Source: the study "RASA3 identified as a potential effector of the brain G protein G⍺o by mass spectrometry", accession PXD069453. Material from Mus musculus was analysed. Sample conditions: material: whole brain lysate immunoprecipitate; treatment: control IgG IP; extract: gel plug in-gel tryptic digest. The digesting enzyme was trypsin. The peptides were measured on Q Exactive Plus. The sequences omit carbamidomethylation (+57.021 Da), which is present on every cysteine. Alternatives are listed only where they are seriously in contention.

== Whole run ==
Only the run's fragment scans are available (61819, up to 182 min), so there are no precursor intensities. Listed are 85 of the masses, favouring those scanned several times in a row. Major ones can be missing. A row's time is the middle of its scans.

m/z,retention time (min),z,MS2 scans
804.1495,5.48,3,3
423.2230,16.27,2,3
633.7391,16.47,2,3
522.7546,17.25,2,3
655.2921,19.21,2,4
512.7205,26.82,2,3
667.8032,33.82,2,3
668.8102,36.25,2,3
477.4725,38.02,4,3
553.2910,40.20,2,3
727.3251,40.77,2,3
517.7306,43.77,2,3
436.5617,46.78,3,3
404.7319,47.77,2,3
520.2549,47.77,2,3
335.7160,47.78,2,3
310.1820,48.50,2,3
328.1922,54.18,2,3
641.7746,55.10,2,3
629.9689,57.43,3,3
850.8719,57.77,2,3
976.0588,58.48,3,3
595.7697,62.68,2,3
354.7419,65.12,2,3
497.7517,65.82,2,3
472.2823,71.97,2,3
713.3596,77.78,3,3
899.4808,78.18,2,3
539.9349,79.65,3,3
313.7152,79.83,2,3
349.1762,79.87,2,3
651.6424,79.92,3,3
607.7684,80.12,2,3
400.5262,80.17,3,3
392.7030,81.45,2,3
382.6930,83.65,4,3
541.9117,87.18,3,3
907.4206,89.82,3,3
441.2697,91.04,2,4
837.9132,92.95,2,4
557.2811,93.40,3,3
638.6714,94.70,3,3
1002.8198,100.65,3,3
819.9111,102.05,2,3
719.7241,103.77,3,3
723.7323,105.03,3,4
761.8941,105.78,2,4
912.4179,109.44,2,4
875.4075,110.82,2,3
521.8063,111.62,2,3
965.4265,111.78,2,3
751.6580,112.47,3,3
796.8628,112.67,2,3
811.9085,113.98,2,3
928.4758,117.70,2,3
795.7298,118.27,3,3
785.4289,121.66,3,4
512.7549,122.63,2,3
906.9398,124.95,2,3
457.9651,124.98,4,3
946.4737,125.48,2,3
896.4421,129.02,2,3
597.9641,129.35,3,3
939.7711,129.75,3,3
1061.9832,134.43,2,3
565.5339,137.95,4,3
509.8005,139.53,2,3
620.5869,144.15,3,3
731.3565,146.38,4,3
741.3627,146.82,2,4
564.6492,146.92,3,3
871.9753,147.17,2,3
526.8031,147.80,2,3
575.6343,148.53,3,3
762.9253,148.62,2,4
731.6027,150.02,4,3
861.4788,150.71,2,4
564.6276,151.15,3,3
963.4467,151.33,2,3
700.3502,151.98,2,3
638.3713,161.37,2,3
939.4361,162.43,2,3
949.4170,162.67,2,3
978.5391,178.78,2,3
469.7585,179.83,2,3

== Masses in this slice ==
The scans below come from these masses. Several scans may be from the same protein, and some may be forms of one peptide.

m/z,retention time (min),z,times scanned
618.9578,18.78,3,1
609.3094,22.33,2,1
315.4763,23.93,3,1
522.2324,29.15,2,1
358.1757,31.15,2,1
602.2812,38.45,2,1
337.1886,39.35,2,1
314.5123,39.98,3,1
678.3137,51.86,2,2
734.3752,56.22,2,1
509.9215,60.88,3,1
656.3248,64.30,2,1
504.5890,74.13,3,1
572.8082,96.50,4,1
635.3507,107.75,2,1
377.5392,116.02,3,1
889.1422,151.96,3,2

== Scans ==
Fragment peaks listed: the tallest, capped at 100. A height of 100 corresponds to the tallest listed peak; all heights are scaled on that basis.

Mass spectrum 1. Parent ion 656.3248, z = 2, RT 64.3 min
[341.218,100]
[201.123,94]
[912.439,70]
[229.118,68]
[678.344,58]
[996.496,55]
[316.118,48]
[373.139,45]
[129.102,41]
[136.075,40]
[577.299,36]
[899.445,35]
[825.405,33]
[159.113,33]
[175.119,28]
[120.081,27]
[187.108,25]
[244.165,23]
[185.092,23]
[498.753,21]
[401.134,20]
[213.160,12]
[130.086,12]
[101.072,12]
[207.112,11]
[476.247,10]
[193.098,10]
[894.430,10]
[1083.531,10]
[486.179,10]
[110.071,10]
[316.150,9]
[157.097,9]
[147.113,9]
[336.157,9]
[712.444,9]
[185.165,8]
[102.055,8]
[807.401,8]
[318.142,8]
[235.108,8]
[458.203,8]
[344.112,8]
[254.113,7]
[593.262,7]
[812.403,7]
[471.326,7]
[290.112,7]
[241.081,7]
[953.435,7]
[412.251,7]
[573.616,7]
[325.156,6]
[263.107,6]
Fragment matches: y1 +K 147.113 | y2 +P 244.165 | y3 +P 341.218 | y4 +A 412.251 | y9 899.445 | y10 +P 996.496 | y10²⁺ 498.753 | y11 +S 1083.531 | b2 +DL 229.118 | b3 +S 316.150 | y1-H2O 129.102 | y1-NH3 130.086 | a2 201.123 | internal-PSEGD 486.179 | E immonium 102.055
Peptide call: DLSPSEGDVAPPK
Probability correct: 99%
Protein: Capping protein inhibiting regulator of actin like (Cracdl, E9Q3M9)

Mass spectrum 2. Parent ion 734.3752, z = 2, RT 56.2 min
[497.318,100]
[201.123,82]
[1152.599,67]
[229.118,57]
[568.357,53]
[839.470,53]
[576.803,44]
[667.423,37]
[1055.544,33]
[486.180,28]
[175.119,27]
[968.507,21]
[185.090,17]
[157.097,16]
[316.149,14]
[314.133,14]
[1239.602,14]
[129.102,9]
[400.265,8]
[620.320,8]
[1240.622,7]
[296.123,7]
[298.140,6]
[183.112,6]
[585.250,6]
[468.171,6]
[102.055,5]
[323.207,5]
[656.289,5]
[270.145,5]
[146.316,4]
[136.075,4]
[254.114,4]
Compared with scan 1, this peptide measures about 156.10 Da heavier. The peaks in common include scan 1's b2 and b3. Shifted by that mass: that scan's y2 to 400.265 (y3 here), y3 to 497.318 (y4 here), y4 to 568.357 (y5 here), y9 to 1055.544 (y10 here), y10 to 1152.599 (y11 here).
Fragment matches: y1 +R 175.119 | y3 +PK 400.265 | y4 +P 497.318 | y5 +A 568.357 | y6 +V 667.423 | y8 +GD 839.470 | y9 +E 968.507 | y10 +S 1055.544 | y11 +P 1152.599 | y11²⁺ 576.803 | y12²⁺ +S 620.320 | b2 +DL 229.118 | b3 +S 316.149 | b3-H2O 298.140 | a2 201.123 | internal-SP-CO 157.097 | internal-SP 185.090 | internal-PSE-H2O 296.123 | internal-PSE 314.133 | internal-PPK 323.207 | internal-PSEGD 486.180 | internal-PSEGDV 585.250 | E immonium 102.055
Peptide call: DLSPSEGDVAPPKR
Probability correct: 99%
Protein: Capping protein inhibiting regulator of actin like (Cracdl, E9Q3M9)

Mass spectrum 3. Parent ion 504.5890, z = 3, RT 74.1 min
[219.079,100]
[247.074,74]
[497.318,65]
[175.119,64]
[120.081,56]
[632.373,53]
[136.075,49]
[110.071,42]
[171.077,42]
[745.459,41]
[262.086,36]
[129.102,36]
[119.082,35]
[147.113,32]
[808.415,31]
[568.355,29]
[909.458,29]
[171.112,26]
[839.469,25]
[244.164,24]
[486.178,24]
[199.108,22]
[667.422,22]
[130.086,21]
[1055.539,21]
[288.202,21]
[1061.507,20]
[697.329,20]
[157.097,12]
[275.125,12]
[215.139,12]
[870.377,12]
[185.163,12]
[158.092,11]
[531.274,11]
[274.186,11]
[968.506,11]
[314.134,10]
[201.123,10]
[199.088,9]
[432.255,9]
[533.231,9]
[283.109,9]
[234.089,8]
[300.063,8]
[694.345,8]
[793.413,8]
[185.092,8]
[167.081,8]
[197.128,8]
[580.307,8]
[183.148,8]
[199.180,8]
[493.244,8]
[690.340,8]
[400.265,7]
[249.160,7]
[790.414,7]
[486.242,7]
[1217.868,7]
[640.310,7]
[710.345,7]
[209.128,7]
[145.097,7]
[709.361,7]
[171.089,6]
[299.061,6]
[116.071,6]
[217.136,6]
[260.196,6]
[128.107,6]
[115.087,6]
Fragment matches: y1 +R 175.119 | y3 +PK 400.265 | y4 +P 497.318 | y4²⁺ 249.160 | y5 +A 568.355 | y6 +V 667.422 | y8 +GD 839.469 | y9 +E 968.506 | y10 +S 1055.539 | b2 +DM 247.074 | y1-NH3 158.092 | a2 219.079 | internal-PSE 314.134 | internal-PSEGD 486.178
Peptide call: DMLPSEGDVAPPKR
Probability correct: 99%
Protein: Capping protein inhibiting regulator of actin like (Cracdl, E9Q3M9)

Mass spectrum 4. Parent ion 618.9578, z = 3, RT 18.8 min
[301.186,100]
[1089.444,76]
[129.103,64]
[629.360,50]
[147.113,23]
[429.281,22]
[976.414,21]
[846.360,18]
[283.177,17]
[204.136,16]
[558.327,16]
Fragment matches: y1 +K 147.113 | y2 +G 204.136 | y3 +P 301.186 | y4 +K 429.281 | y5 +E 558.327 | y6 +A 629.360 | b8 846.360 | b10 +EN 1089.444 | y1-H2O 129.103 | y3-H2O 283.177
Peptide call: TRGEEEGSENHAEKPGK
Probability correct: 99%
Protein: Calmin (Clmn, Q8C5W0)

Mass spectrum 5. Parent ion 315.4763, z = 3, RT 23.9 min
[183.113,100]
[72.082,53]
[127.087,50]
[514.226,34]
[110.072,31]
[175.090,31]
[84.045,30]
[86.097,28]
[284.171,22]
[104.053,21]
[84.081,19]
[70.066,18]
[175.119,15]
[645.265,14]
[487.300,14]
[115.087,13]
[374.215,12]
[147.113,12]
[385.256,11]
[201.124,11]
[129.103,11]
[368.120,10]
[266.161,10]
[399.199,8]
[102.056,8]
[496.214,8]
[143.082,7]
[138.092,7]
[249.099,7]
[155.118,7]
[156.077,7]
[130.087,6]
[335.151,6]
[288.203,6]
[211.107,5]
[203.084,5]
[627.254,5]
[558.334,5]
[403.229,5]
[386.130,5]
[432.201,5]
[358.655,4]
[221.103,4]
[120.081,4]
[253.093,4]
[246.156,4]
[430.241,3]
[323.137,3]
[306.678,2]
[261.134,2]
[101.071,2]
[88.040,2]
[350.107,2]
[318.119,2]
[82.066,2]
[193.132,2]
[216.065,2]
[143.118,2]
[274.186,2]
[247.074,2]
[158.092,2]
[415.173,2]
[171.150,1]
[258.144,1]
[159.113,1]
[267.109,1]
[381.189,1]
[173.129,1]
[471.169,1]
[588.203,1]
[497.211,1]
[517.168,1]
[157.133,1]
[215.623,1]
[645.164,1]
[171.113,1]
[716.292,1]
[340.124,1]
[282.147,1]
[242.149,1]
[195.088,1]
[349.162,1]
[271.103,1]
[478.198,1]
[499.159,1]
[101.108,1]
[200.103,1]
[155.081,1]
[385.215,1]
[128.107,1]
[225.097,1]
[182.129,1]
Fragment matches: y1 +K 147.113 | y2 +H 284.171 | y3 +D 399.199 | y3²⁺ 200.103 | y4 +D 514.226 | y5 +M 645.265 | y5²⁺ 323.137 | y6²⁺ +A 358.655 | y1-H2O 129.103 | y1-NH3 130.087 | y2-H2O 266.161 | y3-H2O 381.189 | y4-H2O 496.214 | y5-H2O 627.254 | b2-H2O 211.107 | b3-H2O 282.147 | a1 102.056 | a2 201.124 | internal-DDH 368.120 | internal-MDDH 499.159 | V immonium 72.082 | E-H2O immonium 84.045 | K-NH3 immonium 84.081 | D immonium 88.040 | K immonium 101.108 | M immonium 104.053 | H immonium 110.072
Peptide call: EVAMDDHK
Probability correct: 99%
Protein: Sodium/potassium-transporting ATPase subunit alpha-2 (Atp1a2, Q6PIE5)

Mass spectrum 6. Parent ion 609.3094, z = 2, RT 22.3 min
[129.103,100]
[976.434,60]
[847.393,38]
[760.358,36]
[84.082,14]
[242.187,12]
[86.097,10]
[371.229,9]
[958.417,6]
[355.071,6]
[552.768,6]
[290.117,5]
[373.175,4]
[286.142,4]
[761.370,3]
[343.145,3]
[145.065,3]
Fragment matches: y7 760.358 | y8 +S 847.393 | y9 +E 976.434 | y10²⁺ +K 552.768 | b2 +IK 242.187 | b3 +E 371.229 | y9-H2O 958.417 | K-NH3 immonium 84.082 | L/I immonium 86.097
Peptide call: IKESPSEQGSR
Probability correct: 90%
Protein: Calmin (Clmn, Q8C5W0)

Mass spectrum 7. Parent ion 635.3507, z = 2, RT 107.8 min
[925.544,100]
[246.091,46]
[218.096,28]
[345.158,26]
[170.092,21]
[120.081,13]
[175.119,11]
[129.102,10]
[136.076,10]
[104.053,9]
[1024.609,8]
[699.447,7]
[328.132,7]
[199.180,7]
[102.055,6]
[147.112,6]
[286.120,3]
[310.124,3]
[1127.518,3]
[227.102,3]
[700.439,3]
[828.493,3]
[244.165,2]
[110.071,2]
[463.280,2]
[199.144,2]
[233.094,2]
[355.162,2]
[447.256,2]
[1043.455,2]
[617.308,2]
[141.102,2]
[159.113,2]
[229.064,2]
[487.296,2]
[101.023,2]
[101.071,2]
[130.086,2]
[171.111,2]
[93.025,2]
Fragment matches: y1 +R 175.119 | y6 699.447 | y7 +Q[+0.9840] 828.493 | y8 +P 925.544 | y8²⁺ 463.280 | y9 +V 1024.609 | b2 +NM 246.091 | b3 +V 345.158 | b2-NH3 229.064 | b3-NH3 328.132 | a2 218.096 | internal-PQ[+0.9840] 227.102 | internal-PQ[+0.9840]Q 355.162 | Q immonium 101.071 | M immonium 104.053
Peptide call: NMVPQ[+0.9840]QALVIR
Probability correct: 75%
Other contenders: NMVPQQ[+0.9840]ALVIR (20%)
Protein: Sodium/potassium-transporting ATPase subunit alpha-2 (Atp1a2, Q6PIE5) (or a close relative)

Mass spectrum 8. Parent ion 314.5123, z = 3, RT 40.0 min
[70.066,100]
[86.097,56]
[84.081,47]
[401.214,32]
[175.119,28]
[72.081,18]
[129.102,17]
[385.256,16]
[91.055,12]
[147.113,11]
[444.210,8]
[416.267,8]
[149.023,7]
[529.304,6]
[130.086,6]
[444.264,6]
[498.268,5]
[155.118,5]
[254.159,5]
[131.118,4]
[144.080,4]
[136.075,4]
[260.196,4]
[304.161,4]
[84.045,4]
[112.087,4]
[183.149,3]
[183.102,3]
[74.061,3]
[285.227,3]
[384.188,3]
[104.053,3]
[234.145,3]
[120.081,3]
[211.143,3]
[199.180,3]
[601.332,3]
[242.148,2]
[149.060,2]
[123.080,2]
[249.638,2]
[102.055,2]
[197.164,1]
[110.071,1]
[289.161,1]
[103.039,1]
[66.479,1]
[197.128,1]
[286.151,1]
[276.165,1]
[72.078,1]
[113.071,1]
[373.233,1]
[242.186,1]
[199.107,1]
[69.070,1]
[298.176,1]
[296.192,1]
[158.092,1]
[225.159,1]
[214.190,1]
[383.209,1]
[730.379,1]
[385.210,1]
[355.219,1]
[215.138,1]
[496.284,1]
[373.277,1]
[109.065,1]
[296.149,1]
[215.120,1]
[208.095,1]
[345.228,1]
Fragment matches: y1 +R 175.119 | y2 +E 304.161 | y3 +P 401.214 | y4 +P 498.268 | y4²⁺ 249.638 | b2 +KI 242.186 | b4 +MA 444.264 | y1-NH3 158.092 | y2-H2O 286.151 | y3-NH3 384.188 | b2-NH3 225.159 | b3-H2O 355.219 | a2 214.190 | a3 345.228 | a4 416.267 | P immonium 70.066 | E-H2O immonium 84.045 | K-NH3 immonium 84.081 | L/I immonium 86.097 | E immonium 102.055 | M immonium 104.053 | R-NH3 immonium 112.087
Peptide call: KIMAPPER
Probability correct: 99%
Protein: Capping protein inhibiting regulator of actin like (Cracdl, E9Q3M9)

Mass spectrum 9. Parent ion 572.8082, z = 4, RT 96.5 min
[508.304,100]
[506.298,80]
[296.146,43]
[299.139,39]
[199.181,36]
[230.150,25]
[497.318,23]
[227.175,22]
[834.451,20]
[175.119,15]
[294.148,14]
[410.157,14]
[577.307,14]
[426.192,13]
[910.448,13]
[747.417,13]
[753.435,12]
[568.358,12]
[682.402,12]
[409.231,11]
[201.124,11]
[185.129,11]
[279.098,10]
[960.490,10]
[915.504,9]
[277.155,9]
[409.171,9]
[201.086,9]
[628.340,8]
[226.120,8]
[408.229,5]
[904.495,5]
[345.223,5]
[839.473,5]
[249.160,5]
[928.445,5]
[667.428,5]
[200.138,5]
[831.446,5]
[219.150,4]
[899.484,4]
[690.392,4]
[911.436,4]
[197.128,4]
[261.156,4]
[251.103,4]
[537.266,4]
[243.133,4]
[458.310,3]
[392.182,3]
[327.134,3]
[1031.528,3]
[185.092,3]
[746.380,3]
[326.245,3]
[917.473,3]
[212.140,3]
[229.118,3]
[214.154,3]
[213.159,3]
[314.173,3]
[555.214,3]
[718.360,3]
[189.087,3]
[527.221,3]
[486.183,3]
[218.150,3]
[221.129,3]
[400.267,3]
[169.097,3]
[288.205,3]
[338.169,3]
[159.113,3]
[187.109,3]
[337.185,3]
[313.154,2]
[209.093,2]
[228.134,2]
Against scan 3, this peptide measures about 776.46 Da heavier. Recurring here: that scan's y1, y3, y4, y4²⁺, y5, y6 and y8.
Fragment matches: y1 +R 175.119 | y3 +PK 400.267 | y4 +P 497.318 | y4²⁺ 249.160 | y5 +A 568.358 | y6 +V 667.428 | y8 +GD 839.473 | y19²⁺ 1031.528 | b2 +II 227.175 | a2 199.181
Peptide call: IIAPPERDMLPSEGDVAPPKR
Probability correct: 90%
Protein: Capping protein inhibiting regulator of actin like (Cracdl, E9Q3M9)

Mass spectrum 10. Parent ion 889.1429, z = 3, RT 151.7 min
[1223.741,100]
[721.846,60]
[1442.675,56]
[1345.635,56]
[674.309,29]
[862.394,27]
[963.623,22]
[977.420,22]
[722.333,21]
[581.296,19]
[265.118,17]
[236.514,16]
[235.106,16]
Fragment matches: y6 674.309 | y8 +TS 862.394 | y9 +D 977.420 | y13 1345.635 | y14 +P 1442.675 | y14²⁺ 721.846 | b9 963.623 | b11 +PY 1223.741 | internal-PPTGLD 581.296
Peptide call: KPLLPSLTLPYPPTGLDTSPGESER
Probability correct: 90%
Protein: Capping protein inhibiting regulator of actin like (Cracdl, E9Q3M9)

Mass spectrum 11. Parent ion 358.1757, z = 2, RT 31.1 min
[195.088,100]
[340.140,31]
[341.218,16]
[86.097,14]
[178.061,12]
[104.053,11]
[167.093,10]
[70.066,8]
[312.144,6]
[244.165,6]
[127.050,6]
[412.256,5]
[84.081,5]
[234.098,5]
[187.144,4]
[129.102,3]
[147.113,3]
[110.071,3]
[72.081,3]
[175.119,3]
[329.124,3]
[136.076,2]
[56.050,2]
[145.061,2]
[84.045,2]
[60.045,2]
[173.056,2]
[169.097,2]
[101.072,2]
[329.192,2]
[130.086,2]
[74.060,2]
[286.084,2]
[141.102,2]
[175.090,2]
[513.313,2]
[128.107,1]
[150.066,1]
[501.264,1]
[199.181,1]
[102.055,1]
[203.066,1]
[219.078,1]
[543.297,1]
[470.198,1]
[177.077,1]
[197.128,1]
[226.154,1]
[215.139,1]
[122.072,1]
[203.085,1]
Fragment matches: y1 +K 147.113 | y2 +P 244.165 | y3 +P 341.218 | y4 +A 412.256 | y5 +M 543.297 | b2 +GD 173.056 | y1-H2O 129.102 | y1-NH3 130.086 | y2-H2O 226.154 | b3-H2O 286.084 | a2 145.061 | P immonium 70.066 | K-NH3 immonium 84.081 | M immonium 104.053
Peptide call: GDMAPPK
Probability correct: 99%
Protein: Capping protein inhibiting regulator of actin like (Cracdl, E9Q3M9)

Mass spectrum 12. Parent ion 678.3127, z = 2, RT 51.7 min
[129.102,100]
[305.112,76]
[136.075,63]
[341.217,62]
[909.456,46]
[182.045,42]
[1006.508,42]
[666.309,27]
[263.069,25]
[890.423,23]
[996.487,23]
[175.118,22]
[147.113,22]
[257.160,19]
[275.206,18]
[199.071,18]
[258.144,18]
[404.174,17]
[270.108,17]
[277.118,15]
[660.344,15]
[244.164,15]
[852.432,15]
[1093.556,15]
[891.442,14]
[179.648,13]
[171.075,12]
Fragment matches: y1 +K 147.113 | y2 +P 244.164 | y3 +P 341.217 | y9 909.456 | y10 +P 1006.508 | y11 +S 1093.556 | b2 +DM[+15.9949] 263.069 | y1-H2O 129.102 | y9-H2O 891.442 | b2-CH4SO 199.071
Peptide call: DM[+15.9949]SPPEGDVAPPK
Probability correct: 99%
Protein: Capping protein inhibiting regulator of actin like (Cracdl, E9Q3M9)

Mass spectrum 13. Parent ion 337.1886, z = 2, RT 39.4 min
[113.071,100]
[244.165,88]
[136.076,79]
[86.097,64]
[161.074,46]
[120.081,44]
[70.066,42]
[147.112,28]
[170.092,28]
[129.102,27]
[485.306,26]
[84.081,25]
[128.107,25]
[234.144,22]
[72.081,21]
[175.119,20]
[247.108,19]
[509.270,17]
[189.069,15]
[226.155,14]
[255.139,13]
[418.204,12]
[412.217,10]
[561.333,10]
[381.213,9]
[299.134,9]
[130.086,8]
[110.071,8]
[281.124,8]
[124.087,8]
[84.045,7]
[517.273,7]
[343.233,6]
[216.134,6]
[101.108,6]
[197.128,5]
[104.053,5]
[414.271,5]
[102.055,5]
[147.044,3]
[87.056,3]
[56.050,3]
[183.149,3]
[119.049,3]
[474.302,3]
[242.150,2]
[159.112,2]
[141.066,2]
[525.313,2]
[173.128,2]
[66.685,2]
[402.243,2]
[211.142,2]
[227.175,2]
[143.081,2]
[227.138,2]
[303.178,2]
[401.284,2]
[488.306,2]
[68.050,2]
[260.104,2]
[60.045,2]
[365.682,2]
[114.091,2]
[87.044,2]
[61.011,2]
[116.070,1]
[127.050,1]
Fragment matches: y1 +K 147.112 | y2 +P 244.165 | y3 +V 343.233 | y4 +A 414.271 | y5 +A 485.306 | b2 +GM 189.069 | b3 +A 260.104 | y1-H2O 129.102 | y1-NH3 130.086 | y2-H2O 226.155 | y2-NH3 227.138 | a2 161.074 | internal-AAV 242.150 | P immonium 70.066 | V immonium 72.081 | K-NH3 immonium 84.081 | K immonium 101.108 | M immonium 104.053
Peptide call: GMAAVPK
Probability correct: 98%
Protein: Glutamate decarboxylase 1 (Gad1, P48318)

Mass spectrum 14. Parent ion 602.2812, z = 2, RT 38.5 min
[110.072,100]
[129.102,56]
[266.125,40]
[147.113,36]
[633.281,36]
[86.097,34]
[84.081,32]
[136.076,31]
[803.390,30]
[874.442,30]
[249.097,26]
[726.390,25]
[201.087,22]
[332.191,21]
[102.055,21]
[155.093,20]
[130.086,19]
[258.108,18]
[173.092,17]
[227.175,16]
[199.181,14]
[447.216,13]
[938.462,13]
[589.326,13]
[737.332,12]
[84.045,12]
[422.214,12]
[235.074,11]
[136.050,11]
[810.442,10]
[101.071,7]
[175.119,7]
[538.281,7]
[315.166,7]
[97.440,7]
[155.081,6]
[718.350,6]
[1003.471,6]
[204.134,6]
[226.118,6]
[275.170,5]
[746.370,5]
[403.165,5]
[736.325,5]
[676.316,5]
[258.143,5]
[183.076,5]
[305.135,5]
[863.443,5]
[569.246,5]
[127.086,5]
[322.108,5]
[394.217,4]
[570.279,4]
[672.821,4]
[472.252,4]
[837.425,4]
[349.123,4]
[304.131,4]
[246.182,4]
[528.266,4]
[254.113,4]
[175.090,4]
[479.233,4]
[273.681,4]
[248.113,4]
Fragment matches: y1 +K 147.113 | y2 +G 204.134 | y3 +A 275.170 | y4 +G 332.191 | y5 +D 447.216 | y7 +GE 633.281 | y8 +L 746.370 | y9 +G 803.390 | y11 +AE 1003.471 | b2 +EA 201.087 | y1-H2O 129.102 | y1-NH3 130.086 | y3-NH3 258.143 | y4-NH3 315.166 | b2-H2O 183.076 | b3-H2O 254.113 | a1 102.055 | a2 173.092 | internal-AEG 258.108 | E-H2O immonium 84.045 | K-NH3 immonium 84.081 | L/I immonium 86.097
Peptide call: EAAEGLGEDGAGK
Probability correct: 90%
Protein: Capping protein inhibiting regulator of actin like (Cracdl, E9Q3M9)

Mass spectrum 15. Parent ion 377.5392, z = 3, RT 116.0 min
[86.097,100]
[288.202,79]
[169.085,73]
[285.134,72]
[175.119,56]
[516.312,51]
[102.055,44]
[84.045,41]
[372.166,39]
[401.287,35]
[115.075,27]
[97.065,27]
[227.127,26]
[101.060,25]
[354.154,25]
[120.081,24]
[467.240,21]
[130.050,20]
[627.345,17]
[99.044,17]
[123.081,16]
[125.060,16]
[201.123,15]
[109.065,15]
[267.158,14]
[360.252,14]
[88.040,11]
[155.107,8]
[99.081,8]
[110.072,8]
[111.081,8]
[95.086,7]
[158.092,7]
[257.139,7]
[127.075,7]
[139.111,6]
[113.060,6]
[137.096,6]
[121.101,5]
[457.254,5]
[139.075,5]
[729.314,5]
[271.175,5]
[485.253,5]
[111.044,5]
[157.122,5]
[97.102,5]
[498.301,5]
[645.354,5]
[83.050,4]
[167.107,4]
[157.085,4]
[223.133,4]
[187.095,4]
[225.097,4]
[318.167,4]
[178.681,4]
Fragment matches: y1 +R 175.119 | y2 +I 288.202 | y3 +L 401.287 | y4 +D 516.312 | y5 +E 645.354 | b2 +FH 285.134 | b3 +S 372.166 | b4 +L 485.253 | b6 +ED 729.314 | y1-NH3 158.092 | y2-NH3 271.175 | y4-H2O 498.301 | y5-H2O 627.345 | b3-H2O 354.154 | b4-H2O 467.240 | a2 257.139 | a4 457.254 | internal-SL 201.123 | internal-HS 225.097 | E-H2O immonium 84.045 | L/I immonium 86.097 | D immonium 88.040 | E immonium 102.055 | H immonium 110.072 | F immonium 120.081
Peptide call: FHSLEDLIR via the M+1 peak
Probability correct: 99%
Protein: Protein LRATD1 (Lratd1, Q9D650)

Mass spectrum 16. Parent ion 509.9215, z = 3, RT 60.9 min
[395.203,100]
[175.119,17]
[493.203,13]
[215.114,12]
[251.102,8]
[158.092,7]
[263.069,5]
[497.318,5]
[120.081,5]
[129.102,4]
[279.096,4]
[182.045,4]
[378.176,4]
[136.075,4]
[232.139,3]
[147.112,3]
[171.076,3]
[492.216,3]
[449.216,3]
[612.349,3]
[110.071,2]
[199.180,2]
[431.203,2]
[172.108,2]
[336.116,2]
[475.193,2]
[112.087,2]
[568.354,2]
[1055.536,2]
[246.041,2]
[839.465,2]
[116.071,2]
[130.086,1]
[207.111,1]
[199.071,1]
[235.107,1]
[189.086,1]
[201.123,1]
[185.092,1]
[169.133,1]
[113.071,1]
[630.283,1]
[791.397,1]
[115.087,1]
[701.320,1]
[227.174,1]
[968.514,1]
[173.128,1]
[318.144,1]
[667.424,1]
Relative to scan 3, this peptide measures about 16.00 Da heavier. Shared peaks include scan 3's y1, y4, y5, y6, y8, y9 and y10. Moved by the same mass: scan 3's b2 to 263.069.
Fragment matches: y1 +R 175.119 | y4 +PPK 497.318 | y5 +A 568.354 | y6 +V 667.424 | y8 +GD 839.465 | y9 +E 968.514 | y10 +S 1055.536 | b2 +DM[+15.9949] 263.069 | y1-NH3 158.092 | b2-CH4SO 199.071 | R-NH3 immonium 112.087
Peptide call: DM[+15.9949]LPSEGDVAPPKR
Probability correct: 99%
Protein: Capping protein inhibiting regulator of actin like (Cracdl, E9Q3M9)

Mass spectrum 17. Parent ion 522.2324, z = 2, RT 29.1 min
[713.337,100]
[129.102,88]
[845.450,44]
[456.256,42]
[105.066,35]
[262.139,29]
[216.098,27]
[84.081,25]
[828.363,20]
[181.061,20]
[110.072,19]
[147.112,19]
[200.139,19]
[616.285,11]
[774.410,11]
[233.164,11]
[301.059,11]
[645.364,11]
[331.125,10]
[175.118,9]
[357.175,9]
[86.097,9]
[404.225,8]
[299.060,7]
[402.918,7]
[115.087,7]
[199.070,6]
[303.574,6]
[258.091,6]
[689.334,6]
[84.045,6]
Fragment matches: y1 +R 175.118 | y4 +PPS 456.256 | y5 +C 616.285 | y6 +P 713.337 | y6²⁺ 357.175 | y7 +D 828.363 | b2 +SQ 216.098 | b3 +D 331.125 | b2-NH3 199.070 | Q-NH3 immonium 84.045
Peptide call: SQDPCPPSR
Probability correct: 99%
Protein: Mitogen-activated protein kinase kinase kinase kinase 4 (Map4k4, P97820)

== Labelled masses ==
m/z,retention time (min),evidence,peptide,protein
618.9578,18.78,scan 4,TRGEEEGSENHAEKPGK,Clmn
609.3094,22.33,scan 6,IKESPSEQGSR,Clmn
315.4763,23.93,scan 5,EVAMDDHK,Atp1a2
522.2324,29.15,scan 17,SQDPCPPSR,Map4k4
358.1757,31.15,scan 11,GDMAPPK,Cracdl
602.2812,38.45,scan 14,EAAEGLGEDGAGK,Cracdl
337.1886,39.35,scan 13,GMAAVPK,Gad1
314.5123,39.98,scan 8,KIMAPPER,Cracdl
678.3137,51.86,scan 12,DM[+15.9949]SPPEGDVAPPK,Cracdl
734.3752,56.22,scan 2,DLSPSEGDVAPPKR,Cracdl
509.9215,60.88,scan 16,DM[+15.9949]LPSEGDVAPPKR,Cracdl
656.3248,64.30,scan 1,DLSPSEGDVAPPK,Cracdl
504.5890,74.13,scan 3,DMLPSEGDVAPPKR,Cracdl
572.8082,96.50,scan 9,IIAPPERDMLPSEGDVAPPKR,Cracdl
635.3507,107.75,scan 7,NMVPQ[+0.9840]QALVIR (site uncertain),Atp1a2 (or a close relative)
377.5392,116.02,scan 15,FHSLEDLIR via the M+1 peak,Lratd1
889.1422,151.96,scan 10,KPLLPSLTLPYPPTGLDTSPGESER,Cracdl

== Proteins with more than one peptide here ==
- Scans 1, 2, 3, 8, 9, 10, 11, 12, 14 and 16: 9 peptides of Capping protein inhibiting regulator of actin like (Cracdl, E9Q3M9). These scans cover residues 13-25, 477-497, 505-525, 610-623, 637-643 and 974-998 of its 1175 residues.
- Scans 4 and 6: 2 peptides of Calmin (Clmn, Q8C5W0). These scans cover residues 314-324 and 600-616 of its 1052 residues.
- Scans 5 and 7: 2 peptides of Sodium/potassium-transporting ATPase subunit alpha-2 (Atp1a2, Q6PIE5). These scans cover residues 36-43 and 161-171 of its 1020 residues. 1 of the peptides could also come from a close relative.